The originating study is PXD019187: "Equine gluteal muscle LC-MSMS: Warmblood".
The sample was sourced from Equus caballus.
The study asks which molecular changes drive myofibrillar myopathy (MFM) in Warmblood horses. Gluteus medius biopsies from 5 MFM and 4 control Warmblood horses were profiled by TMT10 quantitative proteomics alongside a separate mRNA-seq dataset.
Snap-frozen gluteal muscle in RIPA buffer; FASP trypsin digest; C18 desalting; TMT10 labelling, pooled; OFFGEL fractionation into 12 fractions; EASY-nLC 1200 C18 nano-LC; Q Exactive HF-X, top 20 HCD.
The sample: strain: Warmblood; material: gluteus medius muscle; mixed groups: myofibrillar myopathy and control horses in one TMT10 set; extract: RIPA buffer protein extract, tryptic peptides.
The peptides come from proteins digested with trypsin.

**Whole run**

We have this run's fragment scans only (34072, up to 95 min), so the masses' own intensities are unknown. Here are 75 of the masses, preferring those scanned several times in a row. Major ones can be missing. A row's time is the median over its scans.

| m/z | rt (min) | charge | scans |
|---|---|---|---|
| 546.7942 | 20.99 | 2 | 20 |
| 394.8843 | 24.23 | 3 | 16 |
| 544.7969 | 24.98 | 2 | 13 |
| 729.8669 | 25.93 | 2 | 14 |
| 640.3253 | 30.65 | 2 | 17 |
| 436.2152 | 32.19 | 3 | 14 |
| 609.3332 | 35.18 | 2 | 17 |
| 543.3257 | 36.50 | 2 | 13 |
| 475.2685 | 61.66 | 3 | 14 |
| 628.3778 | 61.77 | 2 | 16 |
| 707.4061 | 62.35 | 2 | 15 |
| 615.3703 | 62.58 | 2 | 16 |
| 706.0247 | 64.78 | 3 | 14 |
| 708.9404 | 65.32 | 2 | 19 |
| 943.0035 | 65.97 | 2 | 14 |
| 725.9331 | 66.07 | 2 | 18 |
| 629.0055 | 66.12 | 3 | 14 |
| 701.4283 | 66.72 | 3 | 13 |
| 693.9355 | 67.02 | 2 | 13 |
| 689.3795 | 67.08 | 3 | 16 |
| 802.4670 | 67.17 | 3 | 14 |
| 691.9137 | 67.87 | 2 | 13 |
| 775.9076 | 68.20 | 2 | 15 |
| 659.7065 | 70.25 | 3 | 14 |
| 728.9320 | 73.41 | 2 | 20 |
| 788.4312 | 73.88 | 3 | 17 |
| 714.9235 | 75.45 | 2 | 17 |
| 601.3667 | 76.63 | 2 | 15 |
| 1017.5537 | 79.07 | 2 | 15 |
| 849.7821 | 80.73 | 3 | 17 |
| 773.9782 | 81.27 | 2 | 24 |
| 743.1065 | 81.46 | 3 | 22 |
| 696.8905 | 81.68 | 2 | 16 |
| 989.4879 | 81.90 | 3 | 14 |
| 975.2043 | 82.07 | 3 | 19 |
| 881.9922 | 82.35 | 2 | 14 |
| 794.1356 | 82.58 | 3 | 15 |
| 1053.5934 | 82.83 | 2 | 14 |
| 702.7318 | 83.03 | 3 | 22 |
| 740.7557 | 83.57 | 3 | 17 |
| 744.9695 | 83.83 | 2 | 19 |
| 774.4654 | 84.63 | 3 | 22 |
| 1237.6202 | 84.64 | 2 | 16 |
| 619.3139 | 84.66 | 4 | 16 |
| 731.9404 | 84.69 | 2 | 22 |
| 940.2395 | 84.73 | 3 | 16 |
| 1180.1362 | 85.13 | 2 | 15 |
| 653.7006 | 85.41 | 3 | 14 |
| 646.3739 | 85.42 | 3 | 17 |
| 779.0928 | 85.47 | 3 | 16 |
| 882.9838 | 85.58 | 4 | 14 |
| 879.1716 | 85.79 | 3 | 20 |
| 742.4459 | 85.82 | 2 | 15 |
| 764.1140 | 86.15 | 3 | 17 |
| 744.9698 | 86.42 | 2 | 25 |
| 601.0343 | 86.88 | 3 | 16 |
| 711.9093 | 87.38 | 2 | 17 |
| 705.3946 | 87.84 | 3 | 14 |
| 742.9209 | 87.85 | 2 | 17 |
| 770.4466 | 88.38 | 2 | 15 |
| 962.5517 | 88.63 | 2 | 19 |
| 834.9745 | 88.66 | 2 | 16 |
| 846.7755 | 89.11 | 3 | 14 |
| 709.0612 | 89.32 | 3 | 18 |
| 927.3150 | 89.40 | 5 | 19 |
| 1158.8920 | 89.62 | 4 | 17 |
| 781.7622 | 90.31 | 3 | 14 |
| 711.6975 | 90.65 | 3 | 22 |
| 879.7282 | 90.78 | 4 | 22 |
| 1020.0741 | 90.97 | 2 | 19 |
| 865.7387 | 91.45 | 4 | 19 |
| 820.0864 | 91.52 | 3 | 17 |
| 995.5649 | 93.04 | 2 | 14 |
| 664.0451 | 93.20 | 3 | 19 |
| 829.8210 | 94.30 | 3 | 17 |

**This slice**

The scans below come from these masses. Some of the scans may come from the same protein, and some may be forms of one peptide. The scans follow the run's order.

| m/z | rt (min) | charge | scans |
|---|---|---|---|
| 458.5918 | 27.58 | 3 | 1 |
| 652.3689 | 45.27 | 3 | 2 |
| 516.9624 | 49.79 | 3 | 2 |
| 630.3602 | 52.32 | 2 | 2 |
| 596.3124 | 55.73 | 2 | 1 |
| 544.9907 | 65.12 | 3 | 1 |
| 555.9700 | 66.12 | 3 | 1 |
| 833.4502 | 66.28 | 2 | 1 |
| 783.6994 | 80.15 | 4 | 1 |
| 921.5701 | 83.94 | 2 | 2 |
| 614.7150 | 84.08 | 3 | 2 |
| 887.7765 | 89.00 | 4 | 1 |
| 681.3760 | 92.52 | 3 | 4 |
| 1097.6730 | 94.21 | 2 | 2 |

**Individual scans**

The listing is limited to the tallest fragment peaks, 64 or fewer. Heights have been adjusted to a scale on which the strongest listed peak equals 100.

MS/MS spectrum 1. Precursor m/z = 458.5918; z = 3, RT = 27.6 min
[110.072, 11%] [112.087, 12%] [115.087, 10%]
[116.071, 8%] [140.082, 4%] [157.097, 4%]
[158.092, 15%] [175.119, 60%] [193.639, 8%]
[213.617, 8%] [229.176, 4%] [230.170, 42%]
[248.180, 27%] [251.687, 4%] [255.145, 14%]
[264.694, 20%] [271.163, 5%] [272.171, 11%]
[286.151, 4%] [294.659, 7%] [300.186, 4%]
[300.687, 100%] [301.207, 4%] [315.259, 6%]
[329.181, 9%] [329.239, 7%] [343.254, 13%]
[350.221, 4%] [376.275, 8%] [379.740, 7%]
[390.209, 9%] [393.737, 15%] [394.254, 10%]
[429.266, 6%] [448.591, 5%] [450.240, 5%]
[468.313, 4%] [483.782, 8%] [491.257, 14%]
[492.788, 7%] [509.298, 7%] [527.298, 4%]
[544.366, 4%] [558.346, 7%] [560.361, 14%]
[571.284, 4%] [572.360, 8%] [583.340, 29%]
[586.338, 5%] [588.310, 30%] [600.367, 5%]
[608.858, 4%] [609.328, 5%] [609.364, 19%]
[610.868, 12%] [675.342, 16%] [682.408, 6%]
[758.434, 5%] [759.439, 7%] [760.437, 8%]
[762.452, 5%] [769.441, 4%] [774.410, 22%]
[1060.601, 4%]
Leading candidate: (tmt)-NLLESERAGR, low
Protein: Teneurin-3 (TENM3, A0A3Q2HLA4), if the peptide is right
Annotation:
112.087,R-NH3 immonium
158.092,y1-NH3
175.119,y1
230.170,whole tag
286.151,y3-NH3
294.659,y5^2
329.181,y6-H2O^2
450.240,y8-H2O^2
527.298,b7-H2O^2
571.284,y5-NH3
588.310,y5
675.342,y6
682.408,b4-NH3
769.441,b5-NH3

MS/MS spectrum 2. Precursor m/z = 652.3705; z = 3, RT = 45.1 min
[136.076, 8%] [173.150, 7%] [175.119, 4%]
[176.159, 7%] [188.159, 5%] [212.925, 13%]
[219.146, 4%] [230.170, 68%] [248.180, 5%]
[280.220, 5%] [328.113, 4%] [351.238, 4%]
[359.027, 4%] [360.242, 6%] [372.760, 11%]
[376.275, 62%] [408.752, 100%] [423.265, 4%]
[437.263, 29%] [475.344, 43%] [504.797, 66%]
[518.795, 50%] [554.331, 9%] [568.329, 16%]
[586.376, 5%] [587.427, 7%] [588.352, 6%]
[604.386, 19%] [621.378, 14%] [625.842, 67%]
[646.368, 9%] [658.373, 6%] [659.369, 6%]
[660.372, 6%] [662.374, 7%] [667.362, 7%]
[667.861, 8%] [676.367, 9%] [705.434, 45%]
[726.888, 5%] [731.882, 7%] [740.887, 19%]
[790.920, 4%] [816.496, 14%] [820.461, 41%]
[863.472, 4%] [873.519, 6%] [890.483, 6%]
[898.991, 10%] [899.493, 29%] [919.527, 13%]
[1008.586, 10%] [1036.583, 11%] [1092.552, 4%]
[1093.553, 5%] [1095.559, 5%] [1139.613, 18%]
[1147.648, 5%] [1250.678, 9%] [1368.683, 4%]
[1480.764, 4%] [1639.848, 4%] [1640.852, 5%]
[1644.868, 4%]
Leading candidate: (tmt)-K(tmt)GGDGYVDTEVK(tmt), high
Protein: Selenoprotein W (SELENOW, A0A3Q2LQW0)
Annotation:
136.076,Y immonium
230.170,whole tag
351.238,b3^2
376.275,y1
408.752,b4^2
437.263,b5^2
475.344,y2
518.795,b6^2
568.329,b7^2
586.376,y3-H2O
587.427,b1
604.386,y3
625.842,b8^2
646.368,p-H2O^3
667.362,b9-H2O^2
667.861,b9-H2O^2 iso1
676.367,b9^2
705.434,y4
731.882,b10-H2O^2
740.887,b10^2
816.496,b4
820.461,y5
873.519,b5
919.527,y6
1008.586,a6
1036.583,b6
1139.613,y8
1250.678,b8
1368.683,y11
1480.764,b10

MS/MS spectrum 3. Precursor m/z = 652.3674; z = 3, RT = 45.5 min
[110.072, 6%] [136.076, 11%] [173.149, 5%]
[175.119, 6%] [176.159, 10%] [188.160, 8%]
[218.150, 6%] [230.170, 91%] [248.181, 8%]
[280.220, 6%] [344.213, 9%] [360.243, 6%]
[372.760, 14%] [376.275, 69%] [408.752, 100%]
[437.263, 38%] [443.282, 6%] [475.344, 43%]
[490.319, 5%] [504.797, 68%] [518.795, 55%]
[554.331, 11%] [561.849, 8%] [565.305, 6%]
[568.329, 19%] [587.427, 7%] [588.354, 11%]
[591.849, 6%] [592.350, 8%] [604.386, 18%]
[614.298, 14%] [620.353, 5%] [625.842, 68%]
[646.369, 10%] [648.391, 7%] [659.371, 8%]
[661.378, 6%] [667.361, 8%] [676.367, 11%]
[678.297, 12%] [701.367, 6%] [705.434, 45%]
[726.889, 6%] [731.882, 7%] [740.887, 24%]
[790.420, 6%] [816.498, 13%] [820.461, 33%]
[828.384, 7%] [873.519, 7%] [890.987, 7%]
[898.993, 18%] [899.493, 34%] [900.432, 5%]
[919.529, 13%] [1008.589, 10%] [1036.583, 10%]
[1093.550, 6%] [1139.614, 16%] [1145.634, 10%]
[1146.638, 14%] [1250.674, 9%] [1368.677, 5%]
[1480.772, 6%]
The same precursor as scan 2 and at about the same time. The peaks in common include scan 2's y1, y2, y3, y4, y5, y6, y8 and y11.
Leading candidate: (tmt)-K(tmt)GGDGYVDTEVK(tmt), high
Protein: Selenoprotein W (SELENOW, A0A3Q2LQW0)
Annotation:
136.076,Y immonium
230.170,whole tag
344.213,y4-H2O^2
376.275,y1
408.752,b4^2
437.263,b5^2
475.344,y2
518.795,b6^2
568.329,b7^2
587.427,b1
604.386,y3
625.842,b8^2
646.369,p-H2O^3
667.361,b9-H2O^2
676.367,b9^2
705.434,y4
731.882,b10-H2O^2
740.887,b10^2
790.420,b11^2
816.498,b4
820.461,y5
873.519,b5
919.529,y6
1008.589,a6
1036.583,b6
1139.614,y8
1250.674,b8
1368.677,y11
1480.772,b10

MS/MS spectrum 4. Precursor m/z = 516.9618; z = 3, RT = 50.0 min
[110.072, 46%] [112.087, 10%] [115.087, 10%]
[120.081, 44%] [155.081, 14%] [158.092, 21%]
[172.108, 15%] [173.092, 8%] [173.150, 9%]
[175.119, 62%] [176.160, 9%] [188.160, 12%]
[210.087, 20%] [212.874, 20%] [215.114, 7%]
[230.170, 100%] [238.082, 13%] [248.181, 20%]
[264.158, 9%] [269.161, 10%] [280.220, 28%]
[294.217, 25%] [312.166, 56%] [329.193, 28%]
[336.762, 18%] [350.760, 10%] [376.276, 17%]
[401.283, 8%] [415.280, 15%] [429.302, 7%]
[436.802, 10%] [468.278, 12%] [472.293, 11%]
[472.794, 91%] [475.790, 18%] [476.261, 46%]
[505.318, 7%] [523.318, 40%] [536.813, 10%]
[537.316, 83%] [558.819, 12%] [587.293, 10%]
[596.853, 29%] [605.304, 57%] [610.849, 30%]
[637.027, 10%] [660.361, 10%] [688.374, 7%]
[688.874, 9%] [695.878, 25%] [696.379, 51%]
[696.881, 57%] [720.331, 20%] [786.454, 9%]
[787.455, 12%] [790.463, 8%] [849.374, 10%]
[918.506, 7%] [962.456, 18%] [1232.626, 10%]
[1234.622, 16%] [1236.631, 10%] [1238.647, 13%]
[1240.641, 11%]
Leading candidate: (tmt)-K(tmt)LEDEFPGR, high
Protein: Selenoprotein W (SELENOW, A0A3Q2LQW0)
Annotation:
112.087,R-NH3 immonium
120.081,F immonium
155.081,int(PG)
158.092,y1-NH3
175.119,y1
215.114,y2-NH3
230.170,whole tag
294.217,b1^2
312.166,y3-NH3
329.193,y3
350.760,b2^2
415.280,b3^2
472.794,b4^2
476.261,y4
537.316,b5^2
587.293,y5-H2O
605.304,y5
610.849,b6^2
720.331,y6
849.374,y7
962.456,y8

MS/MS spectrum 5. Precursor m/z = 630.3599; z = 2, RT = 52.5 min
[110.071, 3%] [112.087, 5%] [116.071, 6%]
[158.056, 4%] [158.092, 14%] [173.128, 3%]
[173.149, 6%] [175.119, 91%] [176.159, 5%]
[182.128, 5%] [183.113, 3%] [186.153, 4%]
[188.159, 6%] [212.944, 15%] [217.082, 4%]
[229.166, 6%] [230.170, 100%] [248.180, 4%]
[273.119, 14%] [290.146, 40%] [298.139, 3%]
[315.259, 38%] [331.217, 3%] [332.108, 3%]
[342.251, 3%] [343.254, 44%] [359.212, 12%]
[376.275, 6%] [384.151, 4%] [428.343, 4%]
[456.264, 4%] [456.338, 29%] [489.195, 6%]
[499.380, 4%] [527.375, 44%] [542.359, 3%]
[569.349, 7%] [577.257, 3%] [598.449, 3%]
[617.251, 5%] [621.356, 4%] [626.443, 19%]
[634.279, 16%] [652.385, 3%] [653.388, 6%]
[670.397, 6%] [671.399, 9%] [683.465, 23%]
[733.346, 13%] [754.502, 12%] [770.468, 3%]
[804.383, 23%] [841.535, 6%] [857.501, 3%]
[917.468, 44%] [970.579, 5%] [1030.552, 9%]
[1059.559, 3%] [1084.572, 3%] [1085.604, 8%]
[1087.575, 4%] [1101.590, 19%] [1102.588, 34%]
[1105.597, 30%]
Leading candidate: (tmt)-LVTAENLDR, low
Protein: Protocadherin gamma subfamily A, 7 (PCDHGA7, A0A9L0T457), if the peptide is right
Annotation:
112.087,R-NH3 immonium
158.092,y1-NH3
175.119,y1
230.170,whole tag
273.119,y2-NH3
290.146,y2
315.259,a1
343.254,b1
621.356,p-H2O^2
917.468,y8
970.579,b7
1085.604,b8

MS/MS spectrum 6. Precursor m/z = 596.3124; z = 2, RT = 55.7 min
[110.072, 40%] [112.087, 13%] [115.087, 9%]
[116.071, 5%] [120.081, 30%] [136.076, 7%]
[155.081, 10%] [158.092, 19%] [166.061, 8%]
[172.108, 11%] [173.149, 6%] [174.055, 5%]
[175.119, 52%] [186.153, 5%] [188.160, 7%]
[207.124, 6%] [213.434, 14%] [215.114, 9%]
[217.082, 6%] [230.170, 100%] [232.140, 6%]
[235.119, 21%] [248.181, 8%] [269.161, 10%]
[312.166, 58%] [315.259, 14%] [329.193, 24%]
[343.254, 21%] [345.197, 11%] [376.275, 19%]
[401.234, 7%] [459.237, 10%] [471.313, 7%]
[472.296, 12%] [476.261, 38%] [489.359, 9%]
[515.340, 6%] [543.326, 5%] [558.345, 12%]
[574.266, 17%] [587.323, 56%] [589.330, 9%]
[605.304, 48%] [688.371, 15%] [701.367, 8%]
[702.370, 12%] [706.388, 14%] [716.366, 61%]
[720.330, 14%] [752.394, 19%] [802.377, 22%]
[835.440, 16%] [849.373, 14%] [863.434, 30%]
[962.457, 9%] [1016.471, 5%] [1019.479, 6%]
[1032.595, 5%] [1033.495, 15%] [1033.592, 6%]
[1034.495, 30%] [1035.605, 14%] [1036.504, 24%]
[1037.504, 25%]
Compared with scan 4, the neutral mass is about 357.25 Da lighter. Shared peaks include that scan's y1, y3, y4, y5, y6 and y7.
Leading candidate: (tmt)-LEDEFPGR, high
Protein: Selenoprotein W (SELENOW, A0A3Q2LQW0)
Annotation:
112.087,R-NH3 immonium
120.081,F immonium
155.081,int(PG)
158.092,y1-NH3
175.119,y1
215.114,y2-NH3
230.170,whole tag
232.140,y2
312.166,y3-NH3
315.259,a1
329.193,y3
343.254,b1
459.237,y4-NH3
472.296,b2
476.261,y4
587.323,b3
605.304,y5
688.371,a4
716.366,b4
720.330,y6
835.440,a5
849.373,y7
863.434,b5

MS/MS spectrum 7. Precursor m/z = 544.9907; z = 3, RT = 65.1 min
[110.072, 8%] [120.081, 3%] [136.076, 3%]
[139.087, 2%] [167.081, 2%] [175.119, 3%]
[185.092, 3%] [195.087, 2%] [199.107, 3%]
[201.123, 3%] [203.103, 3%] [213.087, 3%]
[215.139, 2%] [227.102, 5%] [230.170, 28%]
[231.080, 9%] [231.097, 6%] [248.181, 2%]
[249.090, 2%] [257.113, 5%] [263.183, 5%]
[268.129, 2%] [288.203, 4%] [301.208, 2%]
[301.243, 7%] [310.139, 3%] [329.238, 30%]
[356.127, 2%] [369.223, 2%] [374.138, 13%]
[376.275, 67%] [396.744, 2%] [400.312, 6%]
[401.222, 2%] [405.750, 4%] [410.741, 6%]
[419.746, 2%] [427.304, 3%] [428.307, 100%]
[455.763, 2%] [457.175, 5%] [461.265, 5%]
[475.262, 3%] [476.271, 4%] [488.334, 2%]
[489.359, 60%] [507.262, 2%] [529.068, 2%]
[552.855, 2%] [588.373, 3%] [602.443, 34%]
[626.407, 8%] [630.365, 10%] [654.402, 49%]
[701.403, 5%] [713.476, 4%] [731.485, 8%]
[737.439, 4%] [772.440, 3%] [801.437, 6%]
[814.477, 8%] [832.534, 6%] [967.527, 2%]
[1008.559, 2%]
Leading candidate: (tmt)-VVPEM(ox)TELLK(tmt), high
Protein: Electron transfer flavoprotein subunit alpha (ETFA, A0A5F5PT04)
Annotation:
199.107,int(PE-CO)
203.103,int(TE-CO)
213.087,int(TE-H2O)
227.102,int(PE)
230.170,whole tag
231.080,int(M(ox)T-H2O)
231.097,int(TE)
249.090,int(M(ox)T)
301.243,a1
329.238,b1
356.127,int(PEM(ox)-H2O)
374.138,int(PEM(ox))
376.275,y1
400.312,a2
428.307,b2
489.359,y2
602.443,y3
626.407,a4
654.402,b4
713.476,y4-H2O
731.485,y4
737.439,b5-CH4SO
801.437,b5
832.534,y5
967.527,b7-CH4SO

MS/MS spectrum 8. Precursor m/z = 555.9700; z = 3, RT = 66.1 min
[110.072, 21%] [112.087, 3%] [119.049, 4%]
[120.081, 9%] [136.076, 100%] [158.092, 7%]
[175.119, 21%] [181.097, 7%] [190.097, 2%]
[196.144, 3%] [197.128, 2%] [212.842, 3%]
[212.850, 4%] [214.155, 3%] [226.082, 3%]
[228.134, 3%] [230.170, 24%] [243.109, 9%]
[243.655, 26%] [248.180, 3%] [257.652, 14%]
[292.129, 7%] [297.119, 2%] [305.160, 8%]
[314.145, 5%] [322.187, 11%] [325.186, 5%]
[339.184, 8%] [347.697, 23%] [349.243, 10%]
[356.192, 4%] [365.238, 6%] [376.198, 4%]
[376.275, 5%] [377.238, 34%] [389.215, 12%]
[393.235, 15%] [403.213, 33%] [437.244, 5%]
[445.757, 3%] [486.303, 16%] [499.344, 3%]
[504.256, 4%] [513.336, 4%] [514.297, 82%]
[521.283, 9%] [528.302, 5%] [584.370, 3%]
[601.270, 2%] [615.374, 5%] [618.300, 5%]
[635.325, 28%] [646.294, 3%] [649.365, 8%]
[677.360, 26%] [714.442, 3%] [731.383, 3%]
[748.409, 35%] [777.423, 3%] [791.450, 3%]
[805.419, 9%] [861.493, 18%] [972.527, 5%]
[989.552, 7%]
Leading candidate: (tmt)-FHYQILNQAFR, high
Protein: Haloacid dehalogenase-like hydrolase domain-containing protein 2 (HDHD2, F6PRF1)
Annotation:
110.072,H immonium
112.087,R-NH3 immonium
120.081,F immonium
136.076,Y immonium
158.092,y1-NH3
175.119,y1
228.134,int(LN)
230.170,whole tag
243.109,int(NQ)
257.652,b2^2
292.129,int(YQ)
305.160,y2-NH3
314.145,int(NQA)
322.187,y2
339.184,b3^2
349.243,a1
356.192,int(LNQ)
376.198,y3-NH3
377.238,b1
403.213,b4^2
486.303,a2
504.256,y4-NH3
514.297,b2
521.283,y4
618.300,y5-NH3
635.325,y5
649.365,a3
677.360,b3
731.383,y6-NH3
748.409,y6
777.423,a4
805.419,b4
861.493,y7
972.527,y8-NH3
989.552,y8

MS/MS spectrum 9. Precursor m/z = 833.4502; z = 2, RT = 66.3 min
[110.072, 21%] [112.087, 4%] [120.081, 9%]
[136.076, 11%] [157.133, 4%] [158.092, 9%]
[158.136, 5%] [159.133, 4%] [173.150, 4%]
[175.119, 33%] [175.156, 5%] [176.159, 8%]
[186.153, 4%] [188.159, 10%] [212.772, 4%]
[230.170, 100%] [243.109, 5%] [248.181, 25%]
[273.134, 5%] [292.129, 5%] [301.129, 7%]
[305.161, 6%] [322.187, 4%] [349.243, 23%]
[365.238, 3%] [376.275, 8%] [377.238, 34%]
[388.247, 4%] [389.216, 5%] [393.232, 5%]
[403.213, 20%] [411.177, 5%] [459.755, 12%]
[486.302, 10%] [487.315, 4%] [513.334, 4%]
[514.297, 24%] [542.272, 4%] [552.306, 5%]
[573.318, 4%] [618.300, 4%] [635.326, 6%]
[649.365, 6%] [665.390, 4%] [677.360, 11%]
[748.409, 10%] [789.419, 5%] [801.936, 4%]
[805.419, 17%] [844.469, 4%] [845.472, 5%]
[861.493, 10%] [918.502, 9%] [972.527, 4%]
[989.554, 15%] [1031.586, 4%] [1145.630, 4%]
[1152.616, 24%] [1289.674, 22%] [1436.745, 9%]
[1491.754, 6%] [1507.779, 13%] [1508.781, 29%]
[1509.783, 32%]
The same neutral mass as scan 8, in a different charge state and at about the same time. The peaks in common include scan 8's b3, b4, y1, y2, y5, y6, y7 and y8.
Leading candidate: (tmt)-FHYQILNQAFR, high
Protein: Haloacid dehalogenase-like hydrolase domain-containing protein 2 (HDHD2, F6PRF1)
Annotation:
110.072,H immonium
112.087,R-NH3 immonium
120.081,F immonium
136.076,Y immonium
158.092,y1-NH3
175.119,y1
230.170,whole tag
243.109,int(NQ)
273.134,int(HY-CO)
292.129,int(YQ)
301.129,int(HY)
305.161,y2-NH3
322.187,y2
349.243,a1
377.238,b1
459.755,b5^2
486.302,a2
514.297,b2
542.272,int(HYQI)
573.318,b7^2
618.300,y5-NH3
635.326,y5
649.365,a3
677.360,b3
748.409,y6
805.419,b4
844.469,y7-NH3
861.493,y7
918.502,b5
972.527,y8-NH3
989.554,y8
1031.586,b6
1145.630,b7
1152.616,y9
1289.674,y10

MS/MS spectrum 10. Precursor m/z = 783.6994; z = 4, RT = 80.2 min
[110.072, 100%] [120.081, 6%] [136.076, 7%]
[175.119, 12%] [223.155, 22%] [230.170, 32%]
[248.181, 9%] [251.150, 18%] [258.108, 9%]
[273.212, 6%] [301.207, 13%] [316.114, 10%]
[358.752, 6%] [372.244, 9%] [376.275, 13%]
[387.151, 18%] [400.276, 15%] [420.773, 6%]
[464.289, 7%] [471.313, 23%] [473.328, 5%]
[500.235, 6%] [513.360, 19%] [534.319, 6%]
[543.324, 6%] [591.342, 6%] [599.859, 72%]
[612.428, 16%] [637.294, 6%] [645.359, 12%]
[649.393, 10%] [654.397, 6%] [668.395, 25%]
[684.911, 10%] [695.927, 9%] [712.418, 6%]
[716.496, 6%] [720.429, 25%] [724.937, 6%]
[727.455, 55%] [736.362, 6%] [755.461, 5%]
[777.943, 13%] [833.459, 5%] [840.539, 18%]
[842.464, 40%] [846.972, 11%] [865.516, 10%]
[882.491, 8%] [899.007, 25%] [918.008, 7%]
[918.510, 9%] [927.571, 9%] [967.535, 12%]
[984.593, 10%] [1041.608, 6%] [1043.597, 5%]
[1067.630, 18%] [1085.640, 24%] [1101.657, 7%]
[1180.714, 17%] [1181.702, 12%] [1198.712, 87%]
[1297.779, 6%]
Leading candidate: (tmt)-AVLVDLSGTLHIEDAAVPGAQEALK(tmt)R, high
Protein: Haloacid dehalogenase-like hydrolase domain-containing protein 2 (HDHD2, F6PRF1)
Annotation:
110.072,H immonium
175.119,y1
223.155,int(LH-CO)
230.170,whole tag
251.150,int(LH)
258.108,int(QE)
273.212,a1
301.207,b1
316.114,int(EDA)
358.752,y4^2
387.151,int(EDAA)
400.276,b2
513.360,b3
591.342,y9-NH3^2
599.859,y9^2
612.428,b4
645.359,y16^3
649.393,y10^2
668.395,b11^2
684.911,y11^2
716.496,y4
720.429,y12^2
724.937,b12^2
727.455,b5
777.943,y13^2
833.459,y14-H2O^2
840.539,b6
842.464,y14^2
846.972,b14^2
882.491,b15^2
899.007,y15^2
918.008,b16^2
918.510,b16^2 iso1
927.571,b7
967.535,b17^2
984.593,b8
1067.630,b9-H2O
1085.640,b9
1101.657,y8
1180.714,b10-H2O
1297.779,y10

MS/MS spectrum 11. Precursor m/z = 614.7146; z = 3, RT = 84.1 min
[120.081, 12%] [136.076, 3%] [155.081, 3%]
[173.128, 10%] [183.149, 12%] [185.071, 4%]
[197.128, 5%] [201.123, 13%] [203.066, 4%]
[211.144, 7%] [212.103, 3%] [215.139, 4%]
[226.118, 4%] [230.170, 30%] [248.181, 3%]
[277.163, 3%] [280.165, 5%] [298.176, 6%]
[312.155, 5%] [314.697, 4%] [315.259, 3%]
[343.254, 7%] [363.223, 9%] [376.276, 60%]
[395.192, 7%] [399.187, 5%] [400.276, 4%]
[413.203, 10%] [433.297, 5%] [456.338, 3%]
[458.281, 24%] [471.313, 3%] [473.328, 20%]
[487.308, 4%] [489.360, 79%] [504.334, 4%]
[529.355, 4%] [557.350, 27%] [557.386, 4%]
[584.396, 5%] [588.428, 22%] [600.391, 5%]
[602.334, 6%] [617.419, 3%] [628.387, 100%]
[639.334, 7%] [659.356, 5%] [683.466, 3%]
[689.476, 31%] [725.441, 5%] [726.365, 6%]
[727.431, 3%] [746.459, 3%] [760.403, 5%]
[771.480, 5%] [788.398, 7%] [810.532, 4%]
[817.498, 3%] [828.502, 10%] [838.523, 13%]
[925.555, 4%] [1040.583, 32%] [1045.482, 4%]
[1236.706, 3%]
Leading candidate: (tmt)-LDVAPISDITVIK(tmt), high
Protein: Electron transfer flavoprotein subunit alpha (ETFA, A0A5F5PT04)
Annotation:
173.128,int(IS-CO)
183.149,int(PI-CO)
197.128,int(IT-H2O)
201.123,int(IS)
203.066,int(SD)
211.144,int(PI)
215.139,int(IT)
230.170,whole tag
280.165,int(PIS-H2O)
298.176,int(PIS)
315.259,a1
343.254,b1
376.276,y1
413.203,int(PISD)
458.281,b2
489.360,y2
529.355,a3
557.350,b3
588.428,y3
600.391,a4
628.387,b4
689.476,y4
725.441,b5
810.532,a6
838.523,b6
925.555,b7
1040.583,b8
1236.706,b10-H2O

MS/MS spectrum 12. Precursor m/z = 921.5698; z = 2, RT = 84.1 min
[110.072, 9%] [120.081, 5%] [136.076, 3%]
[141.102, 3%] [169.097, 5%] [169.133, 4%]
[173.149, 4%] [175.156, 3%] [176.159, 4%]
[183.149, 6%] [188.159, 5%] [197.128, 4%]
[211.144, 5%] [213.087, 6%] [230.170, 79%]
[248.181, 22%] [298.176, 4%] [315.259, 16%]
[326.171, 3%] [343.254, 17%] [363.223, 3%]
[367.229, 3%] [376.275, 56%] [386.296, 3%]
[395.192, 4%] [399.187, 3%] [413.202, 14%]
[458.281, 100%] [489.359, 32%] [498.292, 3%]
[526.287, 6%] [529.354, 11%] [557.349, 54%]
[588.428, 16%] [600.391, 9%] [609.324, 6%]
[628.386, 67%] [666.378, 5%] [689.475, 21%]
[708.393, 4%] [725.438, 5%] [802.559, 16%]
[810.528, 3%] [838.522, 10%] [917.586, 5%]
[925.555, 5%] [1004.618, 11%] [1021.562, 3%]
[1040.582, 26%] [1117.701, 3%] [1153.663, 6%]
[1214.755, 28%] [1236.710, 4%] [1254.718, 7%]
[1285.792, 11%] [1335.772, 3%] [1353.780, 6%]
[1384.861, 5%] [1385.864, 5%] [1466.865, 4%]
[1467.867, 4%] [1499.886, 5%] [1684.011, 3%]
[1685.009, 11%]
Same neutral mass as scan 11, at another charge and at about the same time. The peaks in common include scan 11's b5, b6, b7, b8, y1, y2, y3 and y4.
Leading candidate: (tmt)-LDVAPISDITVIK(tmt), high
Protein: Electron transfer flavoprotein subunit alpha (ETFA, A0A5F5PT04)
Annotation:
141.102,int(AP-CO)
169.097,int(AP)
183.149,int(PI-CO)
211.144,int(PI)
230.170,whole tag
298.176,int(PIS)
315.259,a1
343.254,b1
376.275,y1
413.202,int(PISD)
458.281,b2
489.359,y2
526.287,int(PISDI)
529.354,a3
557.349,b3
588.428,y3
600.391,a4
628.386,b4
689.475,y4
725.438,b5
802.559,y5
810.528,a6
838.522,b6
917.586,y6
925.555,b7
1004.618,y7
1040.582,b8
1117.701,y8
1153.663,b9
1214.755,y9
1236.710,b10-H2O
1254.718,b10
1285.792,y10
1335.772,b11-H2O
1353.780,b11
1384.861,y11
1385.864,y11 iso1
1466.865,b12
1467.867,b12 iso1
1499.886,y12

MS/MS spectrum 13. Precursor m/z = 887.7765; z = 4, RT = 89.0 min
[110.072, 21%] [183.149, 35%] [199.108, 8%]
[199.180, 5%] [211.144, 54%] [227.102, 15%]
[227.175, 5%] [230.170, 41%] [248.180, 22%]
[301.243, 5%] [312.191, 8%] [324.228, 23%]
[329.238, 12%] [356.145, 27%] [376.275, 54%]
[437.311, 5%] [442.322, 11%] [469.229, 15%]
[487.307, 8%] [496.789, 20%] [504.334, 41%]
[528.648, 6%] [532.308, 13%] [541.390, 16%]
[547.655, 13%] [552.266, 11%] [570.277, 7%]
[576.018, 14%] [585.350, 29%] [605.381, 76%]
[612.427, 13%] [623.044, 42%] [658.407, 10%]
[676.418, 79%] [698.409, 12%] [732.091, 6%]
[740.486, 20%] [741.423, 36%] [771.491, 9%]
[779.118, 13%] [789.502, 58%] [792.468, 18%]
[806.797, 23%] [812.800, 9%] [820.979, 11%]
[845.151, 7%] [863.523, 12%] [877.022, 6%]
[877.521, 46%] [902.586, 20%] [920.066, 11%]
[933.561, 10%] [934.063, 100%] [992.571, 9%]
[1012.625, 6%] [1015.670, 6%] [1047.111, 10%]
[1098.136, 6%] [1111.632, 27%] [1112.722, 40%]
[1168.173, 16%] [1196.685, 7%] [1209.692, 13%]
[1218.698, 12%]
Leading candidate: (tmt)-VLVAQHDAYK(tmt)GLLPEELTPLILATQK(tmt), high
Protein: Electron transfer flavoprotein subunit alpha (ETFA, A0A5F5PT04)
Annotation:
110.072,H immonium
183.149,int(LP-CO)
199.108,int(TP)
199.180,int(LL-CO)
211.144,int(LP)
227.102,int(PE)
227.175,int(LL)
230.170,whole tag
301.243,a1
312.191,int(LTP)
324.228,int(LLP)
329.238,b1
356.145,int(PEE)
376.275,y1
437.311,int(PLIL)
442.322,b2
469.229,int(LPEE)
487.307,y2-NH3
496.789,b7^2
504.334,y2
528.648,b10^3
532.308,b8^2
541.390,b3
547.655,b11^3
570.277,int(PEELT)
585.350,b12^3
605.381,y3
612.427,b4
623.044,b13^3
658.407,y4-H2O
676.418,y4
698.409,b15^3
740.486,b5
741.423,b16^3
771.491,y5-H2O
779.118,b17^3
789.502,y5
792.468,b10^2
812.800,b18^3
820.979,b11^2
845.151,b19^3
877.521,b12^2
902.586,y6
934.063,b13^2
992.571,b7
1015.670,y7
1047.111,b15^2
1111.632,b16^2
1112.722,y8
1168.173,b17^2
1209.692,b18-H2O^2
1218.698,b18^2

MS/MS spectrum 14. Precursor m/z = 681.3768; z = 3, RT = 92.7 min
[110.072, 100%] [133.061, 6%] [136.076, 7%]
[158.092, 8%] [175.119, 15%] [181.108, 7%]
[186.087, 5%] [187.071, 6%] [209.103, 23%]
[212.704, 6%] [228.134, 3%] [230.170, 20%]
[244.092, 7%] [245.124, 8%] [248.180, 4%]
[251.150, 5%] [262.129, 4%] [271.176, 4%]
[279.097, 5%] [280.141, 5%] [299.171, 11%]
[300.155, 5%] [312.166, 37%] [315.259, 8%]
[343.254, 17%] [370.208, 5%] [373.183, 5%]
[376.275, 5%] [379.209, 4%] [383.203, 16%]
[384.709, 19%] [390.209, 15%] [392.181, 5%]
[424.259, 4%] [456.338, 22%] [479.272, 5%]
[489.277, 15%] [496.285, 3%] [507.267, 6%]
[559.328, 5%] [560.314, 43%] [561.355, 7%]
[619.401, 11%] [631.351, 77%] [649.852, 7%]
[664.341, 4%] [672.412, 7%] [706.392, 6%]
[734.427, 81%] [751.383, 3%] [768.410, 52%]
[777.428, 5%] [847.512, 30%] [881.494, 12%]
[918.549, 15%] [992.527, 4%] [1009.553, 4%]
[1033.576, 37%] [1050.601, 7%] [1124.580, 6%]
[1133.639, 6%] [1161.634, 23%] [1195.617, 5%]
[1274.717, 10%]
Leading candidate: (tmt)-LLYDLADQLHAAVGASR, high
Protein: Electron transfer flavoprotein subunit alpha (ETFA, A0A5F5PT04)
Annotation:
110.072,H immonium
136.076,Y immonium
158.092,y1-NH3
175.119,y1
181.108,int(HA-CO)
187.071,int(AD)
209.103,int(HA)
228.134,int(AVG)
230.170,whole tag
244.092,int(DQ)
245.124,y2-NH3
251.150,int(LH)
279.097,int(YD)
280.141,int(HAA)
299.171,int(AAVG)
300.155,int(DLA)
315.259,a1
343.254,b1
373.183,y4-NH3
379.209,int(QLH)
384.709,y8^2
390.209,y4
392.181,int(LYD)
456.338,b2
489.277,y5
560.314,y6
619.401,b3
631.351,y7
706.392,b10^2
734.427,b4
751.383,y8-NH3
768.410,y8
777.428,b12^2
847.512,b5
881.494,y9
918.549,b6
992.527,y10-NH3
1009.553,y10
1033.576,b7
1124.580,y11
1133.639,a8
1161.634,b8
1195.617,y12
1274.717,b9

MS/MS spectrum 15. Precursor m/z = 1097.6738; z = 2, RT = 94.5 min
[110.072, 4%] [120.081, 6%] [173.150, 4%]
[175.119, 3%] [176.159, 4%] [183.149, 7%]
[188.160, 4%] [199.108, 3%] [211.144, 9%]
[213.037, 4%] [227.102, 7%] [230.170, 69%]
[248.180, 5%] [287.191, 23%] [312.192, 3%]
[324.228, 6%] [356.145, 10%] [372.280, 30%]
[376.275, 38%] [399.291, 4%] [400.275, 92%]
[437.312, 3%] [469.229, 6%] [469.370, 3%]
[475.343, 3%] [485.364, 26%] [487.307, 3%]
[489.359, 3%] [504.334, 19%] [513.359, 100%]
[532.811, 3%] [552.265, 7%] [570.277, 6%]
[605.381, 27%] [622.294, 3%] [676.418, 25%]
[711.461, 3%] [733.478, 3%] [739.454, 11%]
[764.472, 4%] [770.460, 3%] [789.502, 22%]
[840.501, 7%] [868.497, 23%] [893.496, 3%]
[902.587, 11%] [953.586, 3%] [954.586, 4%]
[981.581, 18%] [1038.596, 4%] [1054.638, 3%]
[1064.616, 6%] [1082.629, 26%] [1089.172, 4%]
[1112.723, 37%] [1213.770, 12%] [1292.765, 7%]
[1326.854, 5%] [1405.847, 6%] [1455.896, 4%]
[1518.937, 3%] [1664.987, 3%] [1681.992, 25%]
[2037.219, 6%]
Compared with scan 13, the neutral mass is about 1353.74 Da lighter. Recurring here: scan 13's y1, y2, y3, y4, y5, y6 and y8.
Leading candidate: (tmt)-GLLPEELTPLILATQK(tmt), high
Protein: Electron transfer flavoprotein subunit alpha (ETFA, A0A5F5PT04)
Annotation:
183.149,int(LP-CO)
199.108,int(TP)
211.144,int(LP)
227.102,int(PE)
230.170,whole tag
287.191,b1
312.192,int(LTP)
324.228,int(LLP)
356.145,int(PEE)
372.280,a2
376.275,y1
400.275,b2
437.312,int(PLIL)
469.229,int(LPEE)
485.364,a3
487.307,y2-NH3
504.334,y2
513.359,b3
570.277,int(PEELT)
605.381,y3
676.418,y4
711.461,a5
739.454,b5
789.502,y5
840.501,a6
868.497,b6
902.587,y6
953.586,a7
954.586,y15^2
981.581,b7
1054.638,a8
1064.616,b8-H2O
1082.629,b8
1089.172,p-NH3^2
1112.723,y8
1213.770,y9
1292.765,b10
1326.854,y10
1405.847,b11
1455.896,y11
1518.937,b12
1681.992,y13

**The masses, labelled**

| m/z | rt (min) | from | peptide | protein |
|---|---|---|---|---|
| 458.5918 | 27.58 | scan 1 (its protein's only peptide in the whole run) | (tmt)-NLLESERAGR (uncertain) | TENM3, if the peptide is right (rests on one peptide) |
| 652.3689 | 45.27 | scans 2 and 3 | (tmt)-K(tmt)GGDGYVDTEVK(tmt) | SELENOW |
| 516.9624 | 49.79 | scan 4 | (tmt)-K(tmt)LEDEFPGR | SELENOW |
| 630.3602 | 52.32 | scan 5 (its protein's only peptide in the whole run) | (tmt)-LVTAENLDR (only a guess) | PCDHGA7, if the peptide is right (rests on one peptide) |
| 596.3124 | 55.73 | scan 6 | (tmt)-LEDEFPGR | SELENOW |
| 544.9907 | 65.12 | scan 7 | (tmt)-VVPEM(ox)TELLK(tmt) | ETFA |
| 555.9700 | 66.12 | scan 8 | (tmt)-FHYQILNQAFR | HDHD2 |
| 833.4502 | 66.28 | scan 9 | (tmt)-FHYQILNQAFR | HDHD2 |
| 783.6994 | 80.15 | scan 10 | (tmt)-AVLVDLSGTLHIEDAAVPGAQEALK(tmt)R | HDHD2 |
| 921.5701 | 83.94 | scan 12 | (tmt)-LDVAPISDITVIK(tmt) | ETFA |
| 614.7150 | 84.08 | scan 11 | (tmt)-LDVAPISDITVIK(tmt) | ETFA |
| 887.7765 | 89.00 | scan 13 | (tmt)-VLVAQHDAYK(tmt)GLLPEELTPLILATQK(tmt) | ETFA |
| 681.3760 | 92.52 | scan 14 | (tmt)-LLYDLADQLHAAVGASR | ETFA |
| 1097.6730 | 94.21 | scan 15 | (tmt)-GLLPEELTPLILATQK(tmt) | ETFA |

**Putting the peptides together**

- Scans 2, 3, 4 and 6: 3 peptides of Selenoprotein W (SELENOW, A0A3Q2LQW0). These scans cover residues 33-41 and 69-80 of its 95 residues.
- Scans 7, 11, 12, 13, 14 and 15: 5 peptides of Electron transfer flavoprotein subunit alpha (ETFA, A0A5F5PT04). These scans cover residues 101-126, 152-164, 258-274 and 347-356 of its 358 residues.
- Scans 8, 9 and 10: 2 peptides of Haloacid dehalogenase-like hydrolase domain-containing protein 2 (HDHD2, F6PRF1). These scans cover residues 9-34 and 122-132 of its 263 residues.